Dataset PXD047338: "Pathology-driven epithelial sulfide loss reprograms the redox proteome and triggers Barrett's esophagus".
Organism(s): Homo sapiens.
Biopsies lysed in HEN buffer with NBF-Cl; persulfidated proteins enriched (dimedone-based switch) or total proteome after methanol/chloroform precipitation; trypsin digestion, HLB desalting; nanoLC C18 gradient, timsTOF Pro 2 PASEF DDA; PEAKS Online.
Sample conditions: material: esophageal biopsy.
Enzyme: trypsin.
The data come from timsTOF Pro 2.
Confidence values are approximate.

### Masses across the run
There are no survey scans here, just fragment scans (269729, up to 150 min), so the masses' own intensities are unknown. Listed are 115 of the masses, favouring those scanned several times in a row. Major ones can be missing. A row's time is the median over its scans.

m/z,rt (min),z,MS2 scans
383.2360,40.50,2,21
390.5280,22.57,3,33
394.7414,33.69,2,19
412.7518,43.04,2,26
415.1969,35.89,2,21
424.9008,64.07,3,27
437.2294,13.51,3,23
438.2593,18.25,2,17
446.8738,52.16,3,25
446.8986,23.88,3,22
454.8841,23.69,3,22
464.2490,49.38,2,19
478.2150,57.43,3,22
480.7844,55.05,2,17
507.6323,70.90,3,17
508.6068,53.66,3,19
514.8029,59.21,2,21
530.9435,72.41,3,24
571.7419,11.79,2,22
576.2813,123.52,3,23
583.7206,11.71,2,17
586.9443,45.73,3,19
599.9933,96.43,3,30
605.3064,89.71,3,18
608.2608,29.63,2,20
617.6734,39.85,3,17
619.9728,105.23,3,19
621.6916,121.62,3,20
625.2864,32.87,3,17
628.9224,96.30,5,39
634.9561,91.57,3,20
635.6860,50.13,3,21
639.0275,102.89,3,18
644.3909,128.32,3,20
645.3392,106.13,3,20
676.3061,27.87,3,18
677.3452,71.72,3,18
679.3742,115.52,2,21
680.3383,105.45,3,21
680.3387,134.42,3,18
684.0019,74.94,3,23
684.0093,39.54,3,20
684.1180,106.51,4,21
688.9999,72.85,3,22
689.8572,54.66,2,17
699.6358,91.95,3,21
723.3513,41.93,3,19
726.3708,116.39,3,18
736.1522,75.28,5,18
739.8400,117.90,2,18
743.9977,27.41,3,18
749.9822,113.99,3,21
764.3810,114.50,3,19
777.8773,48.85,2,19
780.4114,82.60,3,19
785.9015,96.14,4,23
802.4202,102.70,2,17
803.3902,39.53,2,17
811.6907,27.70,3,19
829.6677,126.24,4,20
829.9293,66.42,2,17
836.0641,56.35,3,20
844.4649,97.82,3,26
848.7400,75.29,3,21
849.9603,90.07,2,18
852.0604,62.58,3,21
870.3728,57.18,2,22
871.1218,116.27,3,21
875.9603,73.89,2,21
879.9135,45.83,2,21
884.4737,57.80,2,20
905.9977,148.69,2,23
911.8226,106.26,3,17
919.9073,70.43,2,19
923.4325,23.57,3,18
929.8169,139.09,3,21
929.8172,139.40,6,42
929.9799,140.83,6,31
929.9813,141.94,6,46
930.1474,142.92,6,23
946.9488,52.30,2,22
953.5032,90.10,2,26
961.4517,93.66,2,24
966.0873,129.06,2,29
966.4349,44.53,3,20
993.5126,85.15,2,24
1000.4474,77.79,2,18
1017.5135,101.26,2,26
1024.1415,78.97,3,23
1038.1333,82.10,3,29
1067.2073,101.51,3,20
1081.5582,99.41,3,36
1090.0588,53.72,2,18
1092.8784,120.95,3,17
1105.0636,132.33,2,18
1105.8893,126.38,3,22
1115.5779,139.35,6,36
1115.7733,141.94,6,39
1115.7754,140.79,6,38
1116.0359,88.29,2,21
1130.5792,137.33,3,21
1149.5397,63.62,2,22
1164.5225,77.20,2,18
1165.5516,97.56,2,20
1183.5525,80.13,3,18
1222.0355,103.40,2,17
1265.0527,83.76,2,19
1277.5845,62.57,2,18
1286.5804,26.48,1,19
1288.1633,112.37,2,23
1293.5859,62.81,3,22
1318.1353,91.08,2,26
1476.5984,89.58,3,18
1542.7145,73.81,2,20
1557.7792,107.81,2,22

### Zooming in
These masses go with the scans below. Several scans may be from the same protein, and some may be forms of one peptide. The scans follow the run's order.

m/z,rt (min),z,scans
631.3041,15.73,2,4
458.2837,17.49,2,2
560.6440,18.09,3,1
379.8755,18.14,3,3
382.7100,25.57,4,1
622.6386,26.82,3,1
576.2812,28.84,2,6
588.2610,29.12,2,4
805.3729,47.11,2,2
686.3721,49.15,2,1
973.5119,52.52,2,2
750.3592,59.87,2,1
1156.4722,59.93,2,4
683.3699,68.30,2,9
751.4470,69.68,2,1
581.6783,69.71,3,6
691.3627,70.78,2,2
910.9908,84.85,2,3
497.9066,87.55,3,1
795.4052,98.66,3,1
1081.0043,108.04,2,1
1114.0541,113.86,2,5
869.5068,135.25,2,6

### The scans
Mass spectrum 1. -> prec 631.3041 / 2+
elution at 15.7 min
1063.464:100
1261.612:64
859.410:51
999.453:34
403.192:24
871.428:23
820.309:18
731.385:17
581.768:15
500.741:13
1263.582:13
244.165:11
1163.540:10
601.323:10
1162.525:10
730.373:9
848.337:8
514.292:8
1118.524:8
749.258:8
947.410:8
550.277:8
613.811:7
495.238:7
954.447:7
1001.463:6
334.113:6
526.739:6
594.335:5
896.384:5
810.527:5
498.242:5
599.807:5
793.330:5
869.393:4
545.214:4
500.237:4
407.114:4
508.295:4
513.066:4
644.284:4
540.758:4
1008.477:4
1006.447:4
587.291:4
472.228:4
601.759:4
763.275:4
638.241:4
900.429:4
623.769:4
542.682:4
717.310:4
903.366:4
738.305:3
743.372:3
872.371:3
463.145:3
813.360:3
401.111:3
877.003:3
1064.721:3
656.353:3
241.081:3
Assigned peaks: y2 (244.165) | b4 (403.192) | int(GM(ox)EE) (463.145) | y5 (514.292) | y11++ (581.768) | y6 (601.323) | y7 (730.373) | y8 (859.410) | b9 (947.410) | b10-CH4SO (954.447) | y9 (1006.447) | y10 (1063.464) | y11 (1162.525)
Best candidate: VVGM(ox)EESQAAPK
Reliability: 99%
Runners-up: -
Source protein: Protein phosphatase Slingshot homolog 3 (SSH3, Q8TE77)

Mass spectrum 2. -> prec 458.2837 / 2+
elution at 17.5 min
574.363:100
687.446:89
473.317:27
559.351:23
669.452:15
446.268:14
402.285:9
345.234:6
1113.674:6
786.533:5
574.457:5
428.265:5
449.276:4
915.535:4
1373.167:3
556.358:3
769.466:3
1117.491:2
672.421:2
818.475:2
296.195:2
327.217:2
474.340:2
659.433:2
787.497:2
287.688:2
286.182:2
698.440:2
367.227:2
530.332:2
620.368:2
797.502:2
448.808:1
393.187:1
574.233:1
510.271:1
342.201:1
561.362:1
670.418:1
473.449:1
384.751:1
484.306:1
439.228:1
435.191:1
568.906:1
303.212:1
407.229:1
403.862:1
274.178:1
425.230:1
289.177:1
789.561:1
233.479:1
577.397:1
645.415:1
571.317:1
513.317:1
Assigned peaks: y2-NH3 (286.182) | y5++ (287.688) | y2 (303.212) | b3 (342.201) | y7-H2O++ (384.751) | y3 (402.285) | prec-H2O++ (449.276) | y4 (473.317) | y5-H2O (556.358) | y5 (574.363) | y6-H2O (669.452) | y6-NH3 (670.418) | y6 (687.446) | b7 (769.466) | y7 (786.533)
Best candidate: EVITAVRK
Reliability: 99%
Runners-up: -
Source protein: Collagen alpha-3(VI) chain (COL6A3, P12111)

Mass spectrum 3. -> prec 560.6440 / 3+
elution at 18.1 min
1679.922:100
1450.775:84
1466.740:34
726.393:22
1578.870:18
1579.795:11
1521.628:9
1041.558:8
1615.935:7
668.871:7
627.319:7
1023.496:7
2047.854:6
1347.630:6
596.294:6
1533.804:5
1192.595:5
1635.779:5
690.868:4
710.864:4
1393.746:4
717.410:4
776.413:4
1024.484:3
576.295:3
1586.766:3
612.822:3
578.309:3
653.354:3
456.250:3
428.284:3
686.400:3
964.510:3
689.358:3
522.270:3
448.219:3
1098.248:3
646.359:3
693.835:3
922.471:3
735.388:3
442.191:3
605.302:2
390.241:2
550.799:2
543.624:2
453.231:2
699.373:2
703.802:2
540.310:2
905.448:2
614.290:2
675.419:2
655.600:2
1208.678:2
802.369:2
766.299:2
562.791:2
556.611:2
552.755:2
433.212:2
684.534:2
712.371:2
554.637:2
Assigned peaks: y4 (428.284) | prec-H2O+++ (554.637) | b11++ (562.791) | y12++ (668.871) | b7 (699.373) | b14++ (710.864) | y9-NH3 (964.510) | y11 (1208.678) | y13 (1393.746) | y14 (1450.775) | b15 (1533.804) | y15 (1578.870)
Best candidate: TKGGQQVDRGPQPALK
Reliability: 99%
Runners-up: -
Source protein: Protein phosphatase Slingshot homolog 3 (SSH3, Q8TE77)

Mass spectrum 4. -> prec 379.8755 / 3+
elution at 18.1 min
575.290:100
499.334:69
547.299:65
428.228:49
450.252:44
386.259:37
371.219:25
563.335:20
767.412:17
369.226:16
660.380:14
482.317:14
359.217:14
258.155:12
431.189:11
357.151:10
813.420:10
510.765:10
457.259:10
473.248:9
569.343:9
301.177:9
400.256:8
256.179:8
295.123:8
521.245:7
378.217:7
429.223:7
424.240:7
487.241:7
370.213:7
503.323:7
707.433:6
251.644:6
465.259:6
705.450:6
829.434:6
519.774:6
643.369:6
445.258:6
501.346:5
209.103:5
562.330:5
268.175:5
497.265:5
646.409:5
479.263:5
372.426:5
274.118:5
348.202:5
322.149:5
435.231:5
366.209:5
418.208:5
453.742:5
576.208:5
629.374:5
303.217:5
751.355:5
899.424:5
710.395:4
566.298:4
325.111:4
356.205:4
Assigned peaks: b2 (256.179) | y2 (303.217) | b7++ (418.208) | b4 (428.228) | y3 (450.252) | y4-CH4SO (499.334) | y8++ (519.774) | a5 (547.299) | y4 (563.335) | b5 (575.290) | y5 (710.395) | y6 (767.412)
Best candidate: VRN(deam)GFLM(ox)RK
Reliability: 98%
Runners-up: -
Source protein: Collagen alpha-3(VI) chain (COL6A3, P12111)

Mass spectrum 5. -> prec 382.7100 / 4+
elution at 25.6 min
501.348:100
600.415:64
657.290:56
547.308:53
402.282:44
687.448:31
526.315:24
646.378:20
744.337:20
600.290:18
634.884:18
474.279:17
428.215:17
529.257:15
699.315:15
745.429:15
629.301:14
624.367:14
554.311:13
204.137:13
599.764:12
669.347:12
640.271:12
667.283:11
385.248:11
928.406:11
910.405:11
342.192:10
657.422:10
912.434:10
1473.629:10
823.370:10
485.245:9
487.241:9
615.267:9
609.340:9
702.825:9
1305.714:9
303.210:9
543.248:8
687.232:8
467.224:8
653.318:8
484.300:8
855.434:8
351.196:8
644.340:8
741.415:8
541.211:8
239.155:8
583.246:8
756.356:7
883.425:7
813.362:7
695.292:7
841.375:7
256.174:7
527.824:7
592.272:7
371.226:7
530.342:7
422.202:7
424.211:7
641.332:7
Assigned peaks: y2 (303.210) | y3 (402.282) | int(DVRN) (485.245) | y4 (501.348) | y9++ (527.824) | y5 (600.415) | y6 (687.448) | b8-H2O (823.370) | b8 (841.375) | b9-H2O (910.405) | b9 (928.406)
Best candidate: SGDDVRNPSVVVKR
Reliability: 99%
Runners-up: -
Source protein: Collagen alpha-3(VI) chain (COL6A3, P12111)

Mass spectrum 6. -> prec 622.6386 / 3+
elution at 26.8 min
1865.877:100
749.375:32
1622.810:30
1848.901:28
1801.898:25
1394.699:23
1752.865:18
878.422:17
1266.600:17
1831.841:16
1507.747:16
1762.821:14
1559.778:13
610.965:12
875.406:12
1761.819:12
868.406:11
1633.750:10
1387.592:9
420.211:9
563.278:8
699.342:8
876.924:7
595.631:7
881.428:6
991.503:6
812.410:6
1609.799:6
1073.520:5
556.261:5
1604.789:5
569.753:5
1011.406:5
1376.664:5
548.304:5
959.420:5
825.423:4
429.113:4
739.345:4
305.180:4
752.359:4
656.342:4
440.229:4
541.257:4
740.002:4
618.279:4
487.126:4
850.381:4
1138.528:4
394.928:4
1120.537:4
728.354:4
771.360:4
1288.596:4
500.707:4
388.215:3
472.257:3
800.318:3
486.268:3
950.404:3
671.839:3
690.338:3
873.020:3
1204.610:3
Assigned peaks: y3 (305.180) | y4 (420.211) | y5 (548.304) | b6 (728.354) | y7 (749.375) | b7 (875.406) | y8 (878.422) | y9 (991.503) | y10-H2O (1120.537) | y10 (1138.528) | y11 (1266.600) | y12-H2O (1376.664) | y12 (1394.699) | y14-H2O (1604.789) | y14 (1622.810)
Best candidate: NEDLKQM(ox)LESNKDSAK
Reliability: 99%
Runners-up: -
Source protein: AP-3 complex subunit beta-1 (AP3B1, O00203)

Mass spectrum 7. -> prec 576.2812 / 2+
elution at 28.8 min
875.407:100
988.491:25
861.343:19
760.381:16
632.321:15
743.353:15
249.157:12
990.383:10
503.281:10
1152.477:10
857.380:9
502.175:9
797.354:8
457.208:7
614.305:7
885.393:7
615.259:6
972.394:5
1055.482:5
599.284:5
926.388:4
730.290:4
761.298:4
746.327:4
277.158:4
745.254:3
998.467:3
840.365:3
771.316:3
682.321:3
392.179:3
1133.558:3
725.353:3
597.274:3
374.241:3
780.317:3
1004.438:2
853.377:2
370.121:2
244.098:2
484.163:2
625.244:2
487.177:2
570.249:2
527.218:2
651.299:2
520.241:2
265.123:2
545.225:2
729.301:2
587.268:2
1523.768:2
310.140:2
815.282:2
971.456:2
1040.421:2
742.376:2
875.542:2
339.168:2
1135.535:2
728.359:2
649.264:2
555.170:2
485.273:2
Assigned peaks: a2 (249.157) | b2 (277.158) | y3 (374.241) | b3 (392.179) | y4-H2O (485.273) | int(DQEE) (502.175) | y4 (503.281) | b4 (520.241) | y5-H2O (614.305) | y5 (632.321) | y6-H2O (742.376) | y6-NH3 (743.353) | y6 (760.381) | b6-NH3 (761.298) | y7 (875.407) | y8-NH3 (971.456) | y8 (988.491)
Best candidate: YIDQEELNK
Reliability: 99%
Runners-up: -
Source protein: Heat shock protein HSP 90-alpha (HSP90AA1, P07900) (or a close relative)

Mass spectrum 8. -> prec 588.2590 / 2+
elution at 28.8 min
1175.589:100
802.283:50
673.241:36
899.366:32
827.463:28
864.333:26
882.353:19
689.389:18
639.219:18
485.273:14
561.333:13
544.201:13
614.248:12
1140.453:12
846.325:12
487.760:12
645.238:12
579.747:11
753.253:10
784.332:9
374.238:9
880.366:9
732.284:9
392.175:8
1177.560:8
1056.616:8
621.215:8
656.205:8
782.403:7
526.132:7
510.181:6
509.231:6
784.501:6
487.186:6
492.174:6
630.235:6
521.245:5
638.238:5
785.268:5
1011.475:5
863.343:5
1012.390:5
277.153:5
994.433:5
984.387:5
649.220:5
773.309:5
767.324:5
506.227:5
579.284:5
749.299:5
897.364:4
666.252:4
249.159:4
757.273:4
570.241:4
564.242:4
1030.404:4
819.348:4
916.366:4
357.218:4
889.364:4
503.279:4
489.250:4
Compared with scan 7, the neutral mass is about 23.96 Da heavier. The peaks in common include that scan's b2, b3, y3 and y4. Moved by the same mass: that scan's y6 to 784.332, y7 to 899.366.
Assigned peaks: a2 (249.159) | b2 (277.153) | y3-NH3 (357.218) | y3 (374.238) | b3 (392.175) | y4-H2O (485.273) | y4 (503.279) | int(DQE(al)E) (526.132) | prec-NH3++ (579.747) | a5 (645.238) | b5-NH3 (656.205) | b5 (673.241) | y6-NH3 (767.324) | y6 (784.332) | b6-NH3 (785.268) | b6 (802.283) | y7-NH3 (882.353) | b7-H2O (897.364) | y7 (899.366) | y8-H2O (994.433) | b8-NH3 (1012.390)
Best candidate: YIDQEELNK with an aluminium ion in place of three protons (+23.958 Da) (unlocalised)
Reliability: 90%
Runners-up: -
Source protein: Heat shock protein HSP 90-alpha (HSP90AA1, P07900) (or a close relative)

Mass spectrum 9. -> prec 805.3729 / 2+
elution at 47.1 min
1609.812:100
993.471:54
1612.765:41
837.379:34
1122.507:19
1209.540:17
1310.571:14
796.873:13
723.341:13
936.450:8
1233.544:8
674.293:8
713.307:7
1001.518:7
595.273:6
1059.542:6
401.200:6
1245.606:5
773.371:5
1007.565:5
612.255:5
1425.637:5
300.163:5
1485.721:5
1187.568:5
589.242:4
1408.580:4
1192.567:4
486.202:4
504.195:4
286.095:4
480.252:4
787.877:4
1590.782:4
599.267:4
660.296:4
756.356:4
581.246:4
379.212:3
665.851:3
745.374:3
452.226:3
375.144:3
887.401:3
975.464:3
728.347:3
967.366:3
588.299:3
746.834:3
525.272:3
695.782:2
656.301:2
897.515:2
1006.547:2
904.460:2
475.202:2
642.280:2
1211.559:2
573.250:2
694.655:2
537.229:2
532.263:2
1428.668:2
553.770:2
Assigned peaks: y3 (379.212) | b4 (401.200) | y4 (480.252) | y5 (595.273) | b6-H2O (599.267) | b7 (674.293) | y13++ (713.307) | y6 (723.341) | b8 (773.371) | prec-NH3++ (796.873) | y7 (837.379) | b9 (887.401) | y8 (936.450) | y9-H2O (975.464) | y9 (993.471) | y10 (1122.507) | y11 (1209.540) | y12 (1310.571) | y13-NH3 (1408.580) | y13 (1425.637)
Best candidate: ALDTSEGVNQDTFGR
Reliability: 99%
Runners-up: -
Source protein: Collagen alpha-3(VI) chain (COL6A3, P12111)

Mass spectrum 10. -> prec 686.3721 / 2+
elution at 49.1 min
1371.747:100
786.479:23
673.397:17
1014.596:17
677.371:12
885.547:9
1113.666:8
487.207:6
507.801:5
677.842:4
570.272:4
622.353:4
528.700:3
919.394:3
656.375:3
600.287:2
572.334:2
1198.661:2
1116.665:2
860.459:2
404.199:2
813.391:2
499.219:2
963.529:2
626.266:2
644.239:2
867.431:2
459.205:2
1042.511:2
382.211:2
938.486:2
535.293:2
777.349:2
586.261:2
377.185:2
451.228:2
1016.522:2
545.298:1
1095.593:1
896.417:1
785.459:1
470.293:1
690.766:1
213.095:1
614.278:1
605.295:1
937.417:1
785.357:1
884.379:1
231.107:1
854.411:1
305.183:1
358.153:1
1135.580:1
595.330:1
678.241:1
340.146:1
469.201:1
Assigned peaks: b3-H2O (340.146) | a4 (459.205) | b4-H2O (469.201) | int(EVLK) (470.293) | b4 (487.207) | y8++ (507.801) | y4 (545.298) | b5 (586.261) | y5-NH3 (656.375) | y5 (673.397) | prec-H2O++ (677.371) | y6 (786.479) | y7 (885.547) | b8-H2O (938.486) | y8 (1014.596) | y9 (1113.666) | prec (1371.747)
Best candidate: EEVEVLKEQIR
Reliability: 99%
Runners-up: -
Source protein: TSC22 domain family protein 4 (TSC22D4, Q9Y3Q8)

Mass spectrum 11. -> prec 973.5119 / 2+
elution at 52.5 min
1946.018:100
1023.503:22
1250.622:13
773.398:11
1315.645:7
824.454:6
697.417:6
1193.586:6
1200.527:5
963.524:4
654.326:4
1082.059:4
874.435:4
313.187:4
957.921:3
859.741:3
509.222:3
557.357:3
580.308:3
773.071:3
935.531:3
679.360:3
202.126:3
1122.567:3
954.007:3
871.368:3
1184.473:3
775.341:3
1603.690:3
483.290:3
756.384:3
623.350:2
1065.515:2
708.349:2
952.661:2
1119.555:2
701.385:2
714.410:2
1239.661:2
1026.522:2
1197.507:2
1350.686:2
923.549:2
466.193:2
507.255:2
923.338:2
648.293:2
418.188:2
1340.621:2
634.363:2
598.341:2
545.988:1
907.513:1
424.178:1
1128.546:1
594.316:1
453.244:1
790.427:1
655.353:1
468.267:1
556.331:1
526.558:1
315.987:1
Assigned peaks: b3 (313.187) | b5 (483.290) | b6-NH3 (580.308) | y5 (654.326) | b9 (824.454) | y17++ (874.435) | b10 (923.549) | y9 (1023.503) | y10 (1122.567) | y11 (1193.586) | y12 (1250.622) | prec (1946.018)
Best candidate: VVNVANVGAVPSGQDNIHR
Reliability: 90%
Runners-up: -
Source protein: AP-3 complex subunit beta-1 (AP3B1, O00203)

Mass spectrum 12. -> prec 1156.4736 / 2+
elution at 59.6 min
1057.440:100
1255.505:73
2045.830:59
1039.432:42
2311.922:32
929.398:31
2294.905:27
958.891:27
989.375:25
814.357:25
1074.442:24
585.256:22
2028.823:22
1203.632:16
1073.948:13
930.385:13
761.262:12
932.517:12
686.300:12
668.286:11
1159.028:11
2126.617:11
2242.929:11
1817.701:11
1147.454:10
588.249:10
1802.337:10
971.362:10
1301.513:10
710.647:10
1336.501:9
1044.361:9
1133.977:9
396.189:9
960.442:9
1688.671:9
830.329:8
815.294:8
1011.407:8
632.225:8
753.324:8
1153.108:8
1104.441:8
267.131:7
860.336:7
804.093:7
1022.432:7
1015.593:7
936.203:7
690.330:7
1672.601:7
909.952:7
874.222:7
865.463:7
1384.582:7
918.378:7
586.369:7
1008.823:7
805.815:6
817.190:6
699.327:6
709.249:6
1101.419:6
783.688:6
Assigned peaks: y2 (267.131) | b5 (585.256) | int(PM(ox)EEE) (632.225) | b6-H2O (668.286) | b6 (686.300) | y6 (753.324) | int(PM(ox)EEEE) (761.262) | b7 (814.357) | b8 (929.398) | y8 (1011.407) | b9-H2O (1039.432) | b9 (1057.440) | prec-H2O++ (1147.454) | y10 (1255.505) | b11 (1301.513) | b14 (1688.671) | b15 (1817.701) | b17-NH3 (2028.823) | b17 (2045.830)
Best candidate: PEETQTQDQPM(ox)EEEEVETF
Reliability: 85%
Runners-up: PEETQTQDQP(ox)MEEEEVETF (confidence 10%)
Source protein: Heat shock protein HSP 90-alpha (HSP90AA1, P07900) (or a close relative)

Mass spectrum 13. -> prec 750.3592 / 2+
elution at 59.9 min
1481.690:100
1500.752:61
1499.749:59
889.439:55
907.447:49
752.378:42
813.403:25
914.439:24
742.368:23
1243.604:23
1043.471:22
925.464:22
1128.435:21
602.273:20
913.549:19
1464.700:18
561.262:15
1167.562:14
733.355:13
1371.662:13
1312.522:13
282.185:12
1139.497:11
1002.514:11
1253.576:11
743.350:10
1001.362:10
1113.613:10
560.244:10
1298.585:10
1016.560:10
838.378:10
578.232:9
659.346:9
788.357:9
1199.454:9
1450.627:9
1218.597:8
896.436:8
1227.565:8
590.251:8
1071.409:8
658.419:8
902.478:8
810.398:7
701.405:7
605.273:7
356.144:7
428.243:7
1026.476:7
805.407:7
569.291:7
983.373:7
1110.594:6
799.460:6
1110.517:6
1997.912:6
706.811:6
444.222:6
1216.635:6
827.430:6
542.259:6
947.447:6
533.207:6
Assigned peaks: y6 (742.368) | y7 (813.403) | y8-H2O (896.436) | y8 (914.439) | y9-NH3 (1026.476) | y9 (1043.471) | y11 (1243.604) | y12 (1371.662)
Best candidate: QQSLETAM(diox)SFVAR
Reliability: 40%
Runners-up: -
Source protein: Collagen alpha-3(VI) chain (COL6A3, P12111), if the peptide is right

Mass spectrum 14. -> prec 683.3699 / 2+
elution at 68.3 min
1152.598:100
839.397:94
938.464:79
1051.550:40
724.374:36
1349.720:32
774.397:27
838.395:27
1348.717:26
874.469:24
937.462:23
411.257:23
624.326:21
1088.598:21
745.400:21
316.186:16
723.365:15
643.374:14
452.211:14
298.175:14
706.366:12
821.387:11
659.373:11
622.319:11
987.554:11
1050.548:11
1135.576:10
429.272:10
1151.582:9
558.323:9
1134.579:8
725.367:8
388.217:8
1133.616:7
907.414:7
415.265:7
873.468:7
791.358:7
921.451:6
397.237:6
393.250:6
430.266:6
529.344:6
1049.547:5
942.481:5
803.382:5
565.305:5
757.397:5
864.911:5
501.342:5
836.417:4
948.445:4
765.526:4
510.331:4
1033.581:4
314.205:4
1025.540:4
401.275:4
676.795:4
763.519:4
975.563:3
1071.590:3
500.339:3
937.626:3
Assigned peaks: b3-H2O (298.175) | int(TIV) (314.205) | b3 (316.186) | y4-CH4SO (388.217) | a4 (401.275) | b4-H2O (411.257) | b4 (429.272) | y4 (452.211) | b5-H2O (510.331) | y6-CH4SO (558.323) | y5 (565.305) | y6 (622.319) | y12-NH3++ (624.326) | b6 (643.374) | y7-CH4SO (659.373) | y7 (723.365) | y8-CH4SO (774.397) | y8-NH3 (821.387) | y8 (838.395) | y9-CH4SO (873.468) | y9 (937.462) | y10 (1050.548) | y11-NH3 (1134.579) | y11-NH3 13C (1135.576) | y11 (1151.582)
Best candidate: TLTIVDTGIGM(ox)TK
Reliability: 50%
Runners-up: TLTLVDTGIGM(ox)TK (confidence 50%)
Source protein: Heat shock protein HSP 90-alpha (HSP90AA1, P07900) (or a close relative)

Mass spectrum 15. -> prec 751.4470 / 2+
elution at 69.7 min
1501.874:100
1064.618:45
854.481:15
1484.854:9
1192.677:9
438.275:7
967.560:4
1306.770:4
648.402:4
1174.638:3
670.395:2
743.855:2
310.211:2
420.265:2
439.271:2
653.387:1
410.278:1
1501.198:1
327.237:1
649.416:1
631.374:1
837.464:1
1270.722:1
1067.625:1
Assigned peaks: b3 (310.211) | a4 (410.278) | b4-H2O (420.265) | b4 (438.275) | b6-NH3 (631.374) | b6 (648.402) | y13++ (653.387) | y7 (670.395) | y9-NH3 (837.464) | y9 (854.481) | y10 (967.560) | y11 (1064.618) | b11-H2O (1067.625) | y12 (1192.677) | prec (1501.874)
Best candidate: PVLQPLPSPGVGGKR
Reliability: 90%
Runners-up: -
Source protein: Collagen alpha-3(VI) chain (COL6A3, P12111)

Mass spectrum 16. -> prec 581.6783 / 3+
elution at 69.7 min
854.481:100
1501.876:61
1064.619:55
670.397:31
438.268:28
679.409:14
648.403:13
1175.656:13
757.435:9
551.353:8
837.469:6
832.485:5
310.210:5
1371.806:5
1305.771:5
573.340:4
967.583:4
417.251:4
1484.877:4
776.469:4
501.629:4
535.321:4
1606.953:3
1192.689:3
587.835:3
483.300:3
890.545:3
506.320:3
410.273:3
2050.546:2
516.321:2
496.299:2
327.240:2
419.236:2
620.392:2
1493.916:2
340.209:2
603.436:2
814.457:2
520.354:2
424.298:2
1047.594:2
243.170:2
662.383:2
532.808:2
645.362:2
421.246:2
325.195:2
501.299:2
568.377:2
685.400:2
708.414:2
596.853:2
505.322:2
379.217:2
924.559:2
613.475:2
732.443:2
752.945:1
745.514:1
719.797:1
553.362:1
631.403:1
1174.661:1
Against scan 15, this peptide measures about 241.13 Da heavier. Recurring here: scan 15's y7, y9, y11 and y12. Moved by the same mass: that scan's b3 to 551.353 (b5 here), b4 to 679.409 (b6 here).
Assigned peaks: int(PVL) (310.210) | y8++ (379.217) | a4 (410.273) | y4 (417.251) | y9-NH3++ (419.236) | b4-NH3 (421.246) | b4 (438.268) | y15+++ (501.299) | y5 (516.321) | y11++ (532.808) | int(PVLQP) (535.321) | b5 (551.353) | y6 (573.340) | y12-H2O++ (587.835) | y12++ (596.853) | int(PVLQPL) (648.403) | b6-NH3 (662.383) | y7 (670.397) | b6 (679.409) | y8 (757.435) | b7 (776.469) | y9-NH3 (837.469) | y9 (854.481) | y10 (967.583) | y11-NH3 (1047.594) | y11 (1064.619) | y12-H2O (1174.661) | y12-NH3 (1175.656) | y12 (1192.689) | y13 (1305.771) | y15-NH3 (1484.877) | y15 (1501.876)
Best candidate: LQPVLQPLPSPGVGGKR
Reliability: 99%
Runners-up: -
Source protein: Collagen alpha-3(VI) chain (COL6A3, P12111)

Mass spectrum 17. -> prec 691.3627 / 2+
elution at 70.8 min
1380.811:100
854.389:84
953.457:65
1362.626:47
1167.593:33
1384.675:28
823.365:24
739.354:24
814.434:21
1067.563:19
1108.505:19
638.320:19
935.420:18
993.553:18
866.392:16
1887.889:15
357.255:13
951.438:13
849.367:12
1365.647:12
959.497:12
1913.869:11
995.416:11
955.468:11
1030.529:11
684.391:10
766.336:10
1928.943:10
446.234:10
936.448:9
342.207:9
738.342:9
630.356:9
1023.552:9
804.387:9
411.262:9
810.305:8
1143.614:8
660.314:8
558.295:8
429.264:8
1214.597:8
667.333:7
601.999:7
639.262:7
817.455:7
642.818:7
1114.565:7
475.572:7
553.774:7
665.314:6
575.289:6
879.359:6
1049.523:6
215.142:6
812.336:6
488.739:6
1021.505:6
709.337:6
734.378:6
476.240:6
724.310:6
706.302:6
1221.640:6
Assigned peaks: b2 (215.142) | b4-H2O (411.262) | b4 (429.264) | y11-H2O++ (575.289) | y6 (638.320) | y7 (739.354) | y8 (854.389) | y9-NH3 (936.448) | y9 (953.457) | y10-NH3 (1049.523) | y11 (1167.593)
Best candidate: TLTIVDTGIGM(diox)TK
Reliability: 20%
Runners-up: TLTLVDTGIGM(diox)TK (confidence 20%)
Source protein: Heat shock protein HSP 90-alpha (HSP90AA1, P07900) (or a close relative), if the peptide is right

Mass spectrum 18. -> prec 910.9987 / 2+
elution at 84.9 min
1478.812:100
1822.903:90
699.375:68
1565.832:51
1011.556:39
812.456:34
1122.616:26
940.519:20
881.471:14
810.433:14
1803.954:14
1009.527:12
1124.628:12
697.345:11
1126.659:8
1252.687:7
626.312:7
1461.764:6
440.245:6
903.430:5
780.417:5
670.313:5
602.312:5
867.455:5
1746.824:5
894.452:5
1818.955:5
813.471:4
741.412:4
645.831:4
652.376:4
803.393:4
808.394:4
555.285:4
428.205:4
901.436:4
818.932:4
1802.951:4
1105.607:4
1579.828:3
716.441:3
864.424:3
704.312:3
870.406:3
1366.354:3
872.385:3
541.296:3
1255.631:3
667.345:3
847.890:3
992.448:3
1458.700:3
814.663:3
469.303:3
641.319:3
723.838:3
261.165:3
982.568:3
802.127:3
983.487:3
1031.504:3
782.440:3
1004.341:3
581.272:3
Assigned peaks: b5 (440.245) | b7 (697.345) | y7 (699.375) | a8 (782.440) | b8 (810.433) | y8 (812.456) | y16++ (818.932) | b9 (881.471) | y9 (940.519) | b10 (1009.527) | y10 (1011.556) | b11-NH3 (1105.607) | b11 (1122.616) | y11 (1124.628) | y12 (1252.687) | y14-NH3 (1461.764) | y14 (1478.812) | y15 (1565.832)
Best candidate: ALASPEQLAQLPSSGVPR
Reliability: 99%
Runners-up: -
Source protein: TSC22 domain family protein 4 (TSC22D4, Q9Y3Q8)

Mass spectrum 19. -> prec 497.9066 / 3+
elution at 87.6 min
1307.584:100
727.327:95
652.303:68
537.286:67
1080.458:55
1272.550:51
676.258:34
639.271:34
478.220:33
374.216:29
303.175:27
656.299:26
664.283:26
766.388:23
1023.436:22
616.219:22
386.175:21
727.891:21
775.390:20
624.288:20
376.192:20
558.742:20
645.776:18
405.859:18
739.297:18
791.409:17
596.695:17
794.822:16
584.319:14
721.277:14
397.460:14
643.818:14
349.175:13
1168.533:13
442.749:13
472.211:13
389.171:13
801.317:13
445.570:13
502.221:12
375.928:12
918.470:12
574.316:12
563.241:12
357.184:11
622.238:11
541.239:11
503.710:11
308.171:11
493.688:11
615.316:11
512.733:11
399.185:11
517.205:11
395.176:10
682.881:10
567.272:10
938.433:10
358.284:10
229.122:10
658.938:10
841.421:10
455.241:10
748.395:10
Assigned peaks: y2 (303.175) | y3-NH3 (357.184) | y3 (374.216) | y6-H2O++ (386.175) | y6++ (395.176) | y8-NH3++ (503.710) | b6-NH3 (615.316) | y11-NH3++ (645.776) | y5 (676.258) | y8 (1023.436) | y9 (1080.458) | y11 (1307.584)
Best candidate: ALNLGYALDYAQR plus an aluminium ion in place of three protons (+23.958 Da), site not determined
Reliability: 90%
Runners-up: -
Source protein: Collagen alpha-3(VI) chain (COL6A3, P12111)

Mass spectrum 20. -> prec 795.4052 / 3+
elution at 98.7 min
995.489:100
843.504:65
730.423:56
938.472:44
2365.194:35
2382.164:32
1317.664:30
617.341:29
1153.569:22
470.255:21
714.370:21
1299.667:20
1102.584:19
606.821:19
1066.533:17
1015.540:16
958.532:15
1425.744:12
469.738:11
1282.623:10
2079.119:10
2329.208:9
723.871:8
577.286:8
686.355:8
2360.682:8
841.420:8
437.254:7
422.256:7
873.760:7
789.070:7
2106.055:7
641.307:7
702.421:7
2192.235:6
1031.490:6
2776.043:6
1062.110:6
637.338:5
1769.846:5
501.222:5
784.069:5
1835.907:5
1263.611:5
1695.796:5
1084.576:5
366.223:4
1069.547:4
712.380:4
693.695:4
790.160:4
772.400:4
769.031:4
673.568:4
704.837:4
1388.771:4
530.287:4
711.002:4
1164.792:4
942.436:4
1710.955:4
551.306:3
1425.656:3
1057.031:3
Assigned peaks: b7++ (422.256) | y3 (437.254) | y7++ (469.738) | y10++ (577.286) | b11-H2O++ (606.821) | b5 (617.341) | y11++ (641.307) | b13-NH3++ (686.355) | y13-NH3++ (704.837) | y5 (712.380) | b14-H2O++ (714.370) | b6 (730.423) | prec-H2O+++ (789.070) | y6 (841.420) | b7 (843.504) | y7 (938.472) | b8 (958.532) | y8 (995.489) | b9 (1015.540) | y9 (1066.533) | b10-H2O (1084.576) | b10 (1102.584) | y10 (1153.569) | y11-H2O (1263.611) | b12-H2O (1299.667) | b12 (1317.664) | y13 (1425.656)
Best candidate: RDVVFLIDGSQSAGPEFQYVR isolated at M+1
Reliability: 90%
Runners-up: -
Source protein: Collagen alpha-3(VI) chain (COL6A3, P12111)

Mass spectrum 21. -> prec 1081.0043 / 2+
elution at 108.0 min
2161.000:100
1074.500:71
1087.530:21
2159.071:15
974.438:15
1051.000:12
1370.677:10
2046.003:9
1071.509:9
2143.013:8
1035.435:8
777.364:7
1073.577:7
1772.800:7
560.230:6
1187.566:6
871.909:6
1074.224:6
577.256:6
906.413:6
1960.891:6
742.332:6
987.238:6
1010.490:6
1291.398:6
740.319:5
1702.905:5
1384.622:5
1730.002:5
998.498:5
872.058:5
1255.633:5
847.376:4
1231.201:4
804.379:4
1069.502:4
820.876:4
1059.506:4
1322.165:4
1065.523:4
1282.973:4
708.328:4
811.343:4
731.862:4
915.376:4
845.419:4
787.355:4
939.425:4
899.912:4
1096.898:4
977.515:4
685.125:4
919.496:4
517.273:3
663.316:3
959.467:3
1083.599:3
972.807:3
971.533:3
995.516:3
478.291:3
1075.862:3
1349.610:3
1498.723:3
Assigned peaks: b5-NH3 (560.230) | b5 (577.256) | b6 (740.319) | y7 (777.364) | y8 (906.413) | b8 (974.438) | a9 (1059.506) | b9-H2O (1069.502) | y10 (1074.500) | b9 (1087.530) | y11 (1187.566) | b12 (1384.622) | prec (2161.000)
Best candidate: QATFEYSFIPAEPM(ox)GGRPF
Reliability: 50%
Runners-up: -
Source protein: Translocon-associated protein subunit alpha (SSR1, P43307), if the peptide is right

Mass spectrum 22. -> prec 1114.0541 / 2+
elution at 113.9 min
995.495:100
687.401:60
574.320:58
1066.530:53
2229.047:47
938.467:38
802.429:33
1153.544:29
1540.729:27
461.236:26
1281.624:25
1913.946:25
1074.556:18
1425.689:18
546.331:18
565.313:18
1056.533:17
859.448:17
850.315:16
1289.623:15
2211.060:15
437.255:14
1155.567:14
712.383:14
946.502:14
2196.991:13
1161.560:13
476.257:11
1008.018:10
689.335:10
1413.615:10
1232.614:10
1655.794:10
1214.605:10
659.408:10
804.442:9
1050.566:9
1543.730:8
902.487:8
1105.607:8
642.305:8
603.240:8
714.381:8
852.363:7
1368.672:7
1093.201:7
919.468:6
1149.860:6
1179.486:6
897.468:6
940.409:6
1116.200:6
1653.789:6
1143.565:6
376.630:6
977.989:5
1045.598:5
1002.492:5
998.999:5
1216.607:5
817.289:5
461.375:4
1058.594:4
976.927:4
Assigned peaks: y3 (437.255) | b4 (461.236) | a5 (546.331) | y4 (565.313) | b5 (574.320) | a6 (659.408) | b6 (687.401) | y5 (712.383) | b7 (802.429) | b8 (859.448) | y7 (938.467) | b9 (946.502) | y8 (995.495) | y19++ (1056.533) | y9 (1066.530) | b10 (1074.556) | b11-H2O (1143.565) | y10 (1153.544) | b11 (1161.560) | b12-H2O (1214.605) | b12 (1232.614) | y11 (1281.624) | b13 (1289.623) | y12 (1368.672) | y13 (1425.689) | y14 (1540.729) | y15 (1653.789) | y17 (1913.946)
Best candidate: DVVFLIDGSQSAGPEFQYVR
Reliability: 99%
Runners-up: -
Source protein: Collagen alpha-3(VI) chain (COL6A3, P12111)

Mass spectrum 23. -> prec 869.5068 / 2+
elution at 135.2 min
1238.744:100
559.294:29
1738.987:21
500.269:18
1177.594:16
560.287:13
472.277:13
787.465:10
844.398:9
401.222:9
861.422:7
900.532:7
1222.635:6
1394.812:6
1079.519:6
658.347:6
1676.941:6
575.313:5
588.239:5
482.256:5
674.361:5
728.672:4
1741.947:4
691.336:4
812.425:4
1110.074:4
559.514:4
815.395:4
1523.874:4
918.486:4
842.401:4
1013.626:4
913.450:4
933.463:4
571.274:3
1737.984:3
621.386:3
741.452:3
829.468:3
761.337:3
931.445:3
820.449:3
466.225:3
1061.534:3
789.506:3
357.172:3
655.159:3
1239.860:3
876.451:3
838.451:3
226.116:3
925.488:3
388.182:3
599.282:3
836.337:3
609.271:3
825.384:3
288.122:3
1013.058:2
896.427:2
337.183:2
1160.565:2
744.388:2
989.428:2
Assigned peaks: a5 (472.277) | b5-H2O (482.256) | b5 (500.269) | y5 (575.313) | y7 (787.465) | b8-H2O (820.449) | y9 (1013.626) | y11 (1238.744) | y14 (1523.874)
Best candidate: ITEGVPQLLIVLTADR
Reliability: 90%
Runners-up: -
Source protein: Collagen alpha-3(VI) chain (COL6A3, P12111)

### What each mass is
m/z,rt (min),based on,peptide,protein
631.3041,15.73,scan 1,VVGM(ox)EESQAAPK,SSH3
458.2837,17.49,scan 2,EVITAVRK,COL6A3
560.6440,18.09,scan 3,TKGGQQVDRGPQPALK,SSH3
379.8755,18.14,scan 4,VRN(deam)GFLM(ox)RK,COL6A3
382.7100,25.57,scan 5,SGDDVRNPSVVVKR,COL6A3
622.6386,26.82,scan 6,NEDLKQM(ox)LESNKDSAK,AP3B1
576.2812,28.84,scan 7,YIDQEELNK,HSP90AA1 (or a close relative)
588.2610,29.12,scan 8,"YIDQEELNK plus an aluminium ion in place of three protons (+23.958 Da), site not determined",HSP90AA1 (or a close relative)
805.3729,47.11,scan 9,ALDTSEGVNQDTFGR,COL6A3
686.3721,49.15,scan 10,EEVEVLKEQIR,TSC22D4
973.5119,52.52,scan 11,VVNVANVGAVPSGQDNIHR,AP3B1
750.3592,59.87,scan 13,QQSLETAM(diox)SFVAR (only a guess),"COL6A3, if the peptide is right"
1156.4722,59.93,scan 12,PEETQTQDQPM(ox)EEEEVETF (site uncertain),HSP90AA1 (or a close relative)
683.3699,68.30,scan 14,TLTIVDTGIGM(ox)TK (I or L uncertain),HSP90AA1 (or a close relative)
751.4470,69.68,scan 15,PVLQPLPSPGVGGKR,COL6A3
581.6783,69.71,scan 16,LQPVLQPLPSPGVGGKR,COL6A3
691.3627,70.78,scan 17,TLTIVDTGIGM(diox)TK (only a guess),"HSP90AA1 (or a close relative), if the peptide is right"
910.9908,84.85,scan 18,ALASPEQLAQLPSSGVPR,TSC22D4
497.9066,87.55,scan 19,ALNLGYALDYAQR + an aluminium ion in place of three protons (+23.958 Da) (site open),COL6A3
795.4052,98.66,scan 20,RDVVFLIDGSQSAGPEFQYVR isolated at M+1,COL6A3
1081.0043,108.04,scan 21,QATFEYSFIPAEPM(ox)GGRPF (uncertain),"SSR1, if the peptide is right"
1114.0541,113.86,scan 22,DVVFLIDGSQSAGPEFQYVR,COL6A3
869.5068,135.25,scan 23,ITEGVPQLLIVLTADR,COL6A3

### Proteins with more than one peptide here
- Scans 1 and 3: 2 peptides of Protein phosphatase Slingshot homolog 3 (SSH3, Q8TE77). These scans cover residues 512-523 and 583-598 of its 659 residues.
- Scans 2, 4, 5, 9, 15, 16, 19, 20, 22 and 23: 10 peptides of Collagen alpha-3(VI) chain (COL6A3, P12111). These scans cover residues 507-514, 913-925, 1128-1157, 1216-1252, 2406-2420 and 2502-2510 of its 3177 residues. Scan 13 may belong here too.
- Scans 6 and 11: 2 peptides of AP-3 complex subunit beta-1 (AP3B1, O00203). These scans cover residues 44-59 and 1026-1044 of its 1094 residues.
- Scans 7, 8, 12 and 14: 3 peptides of Heat shock protein HSP 90-alpha (HSP90AA1, P07900). These scans cover residues 2-20, 88-100 and 284-292 of its 732 residues. Each could also come from a close relative. Scan 17 may belong here too.
- Scans 10 and 18: 2 peptides of TSC22 domain family protein 4 (TSC22D4, Q9Y3Q8). These scans cover residues 339-349 and 367-384 of its 395 residues.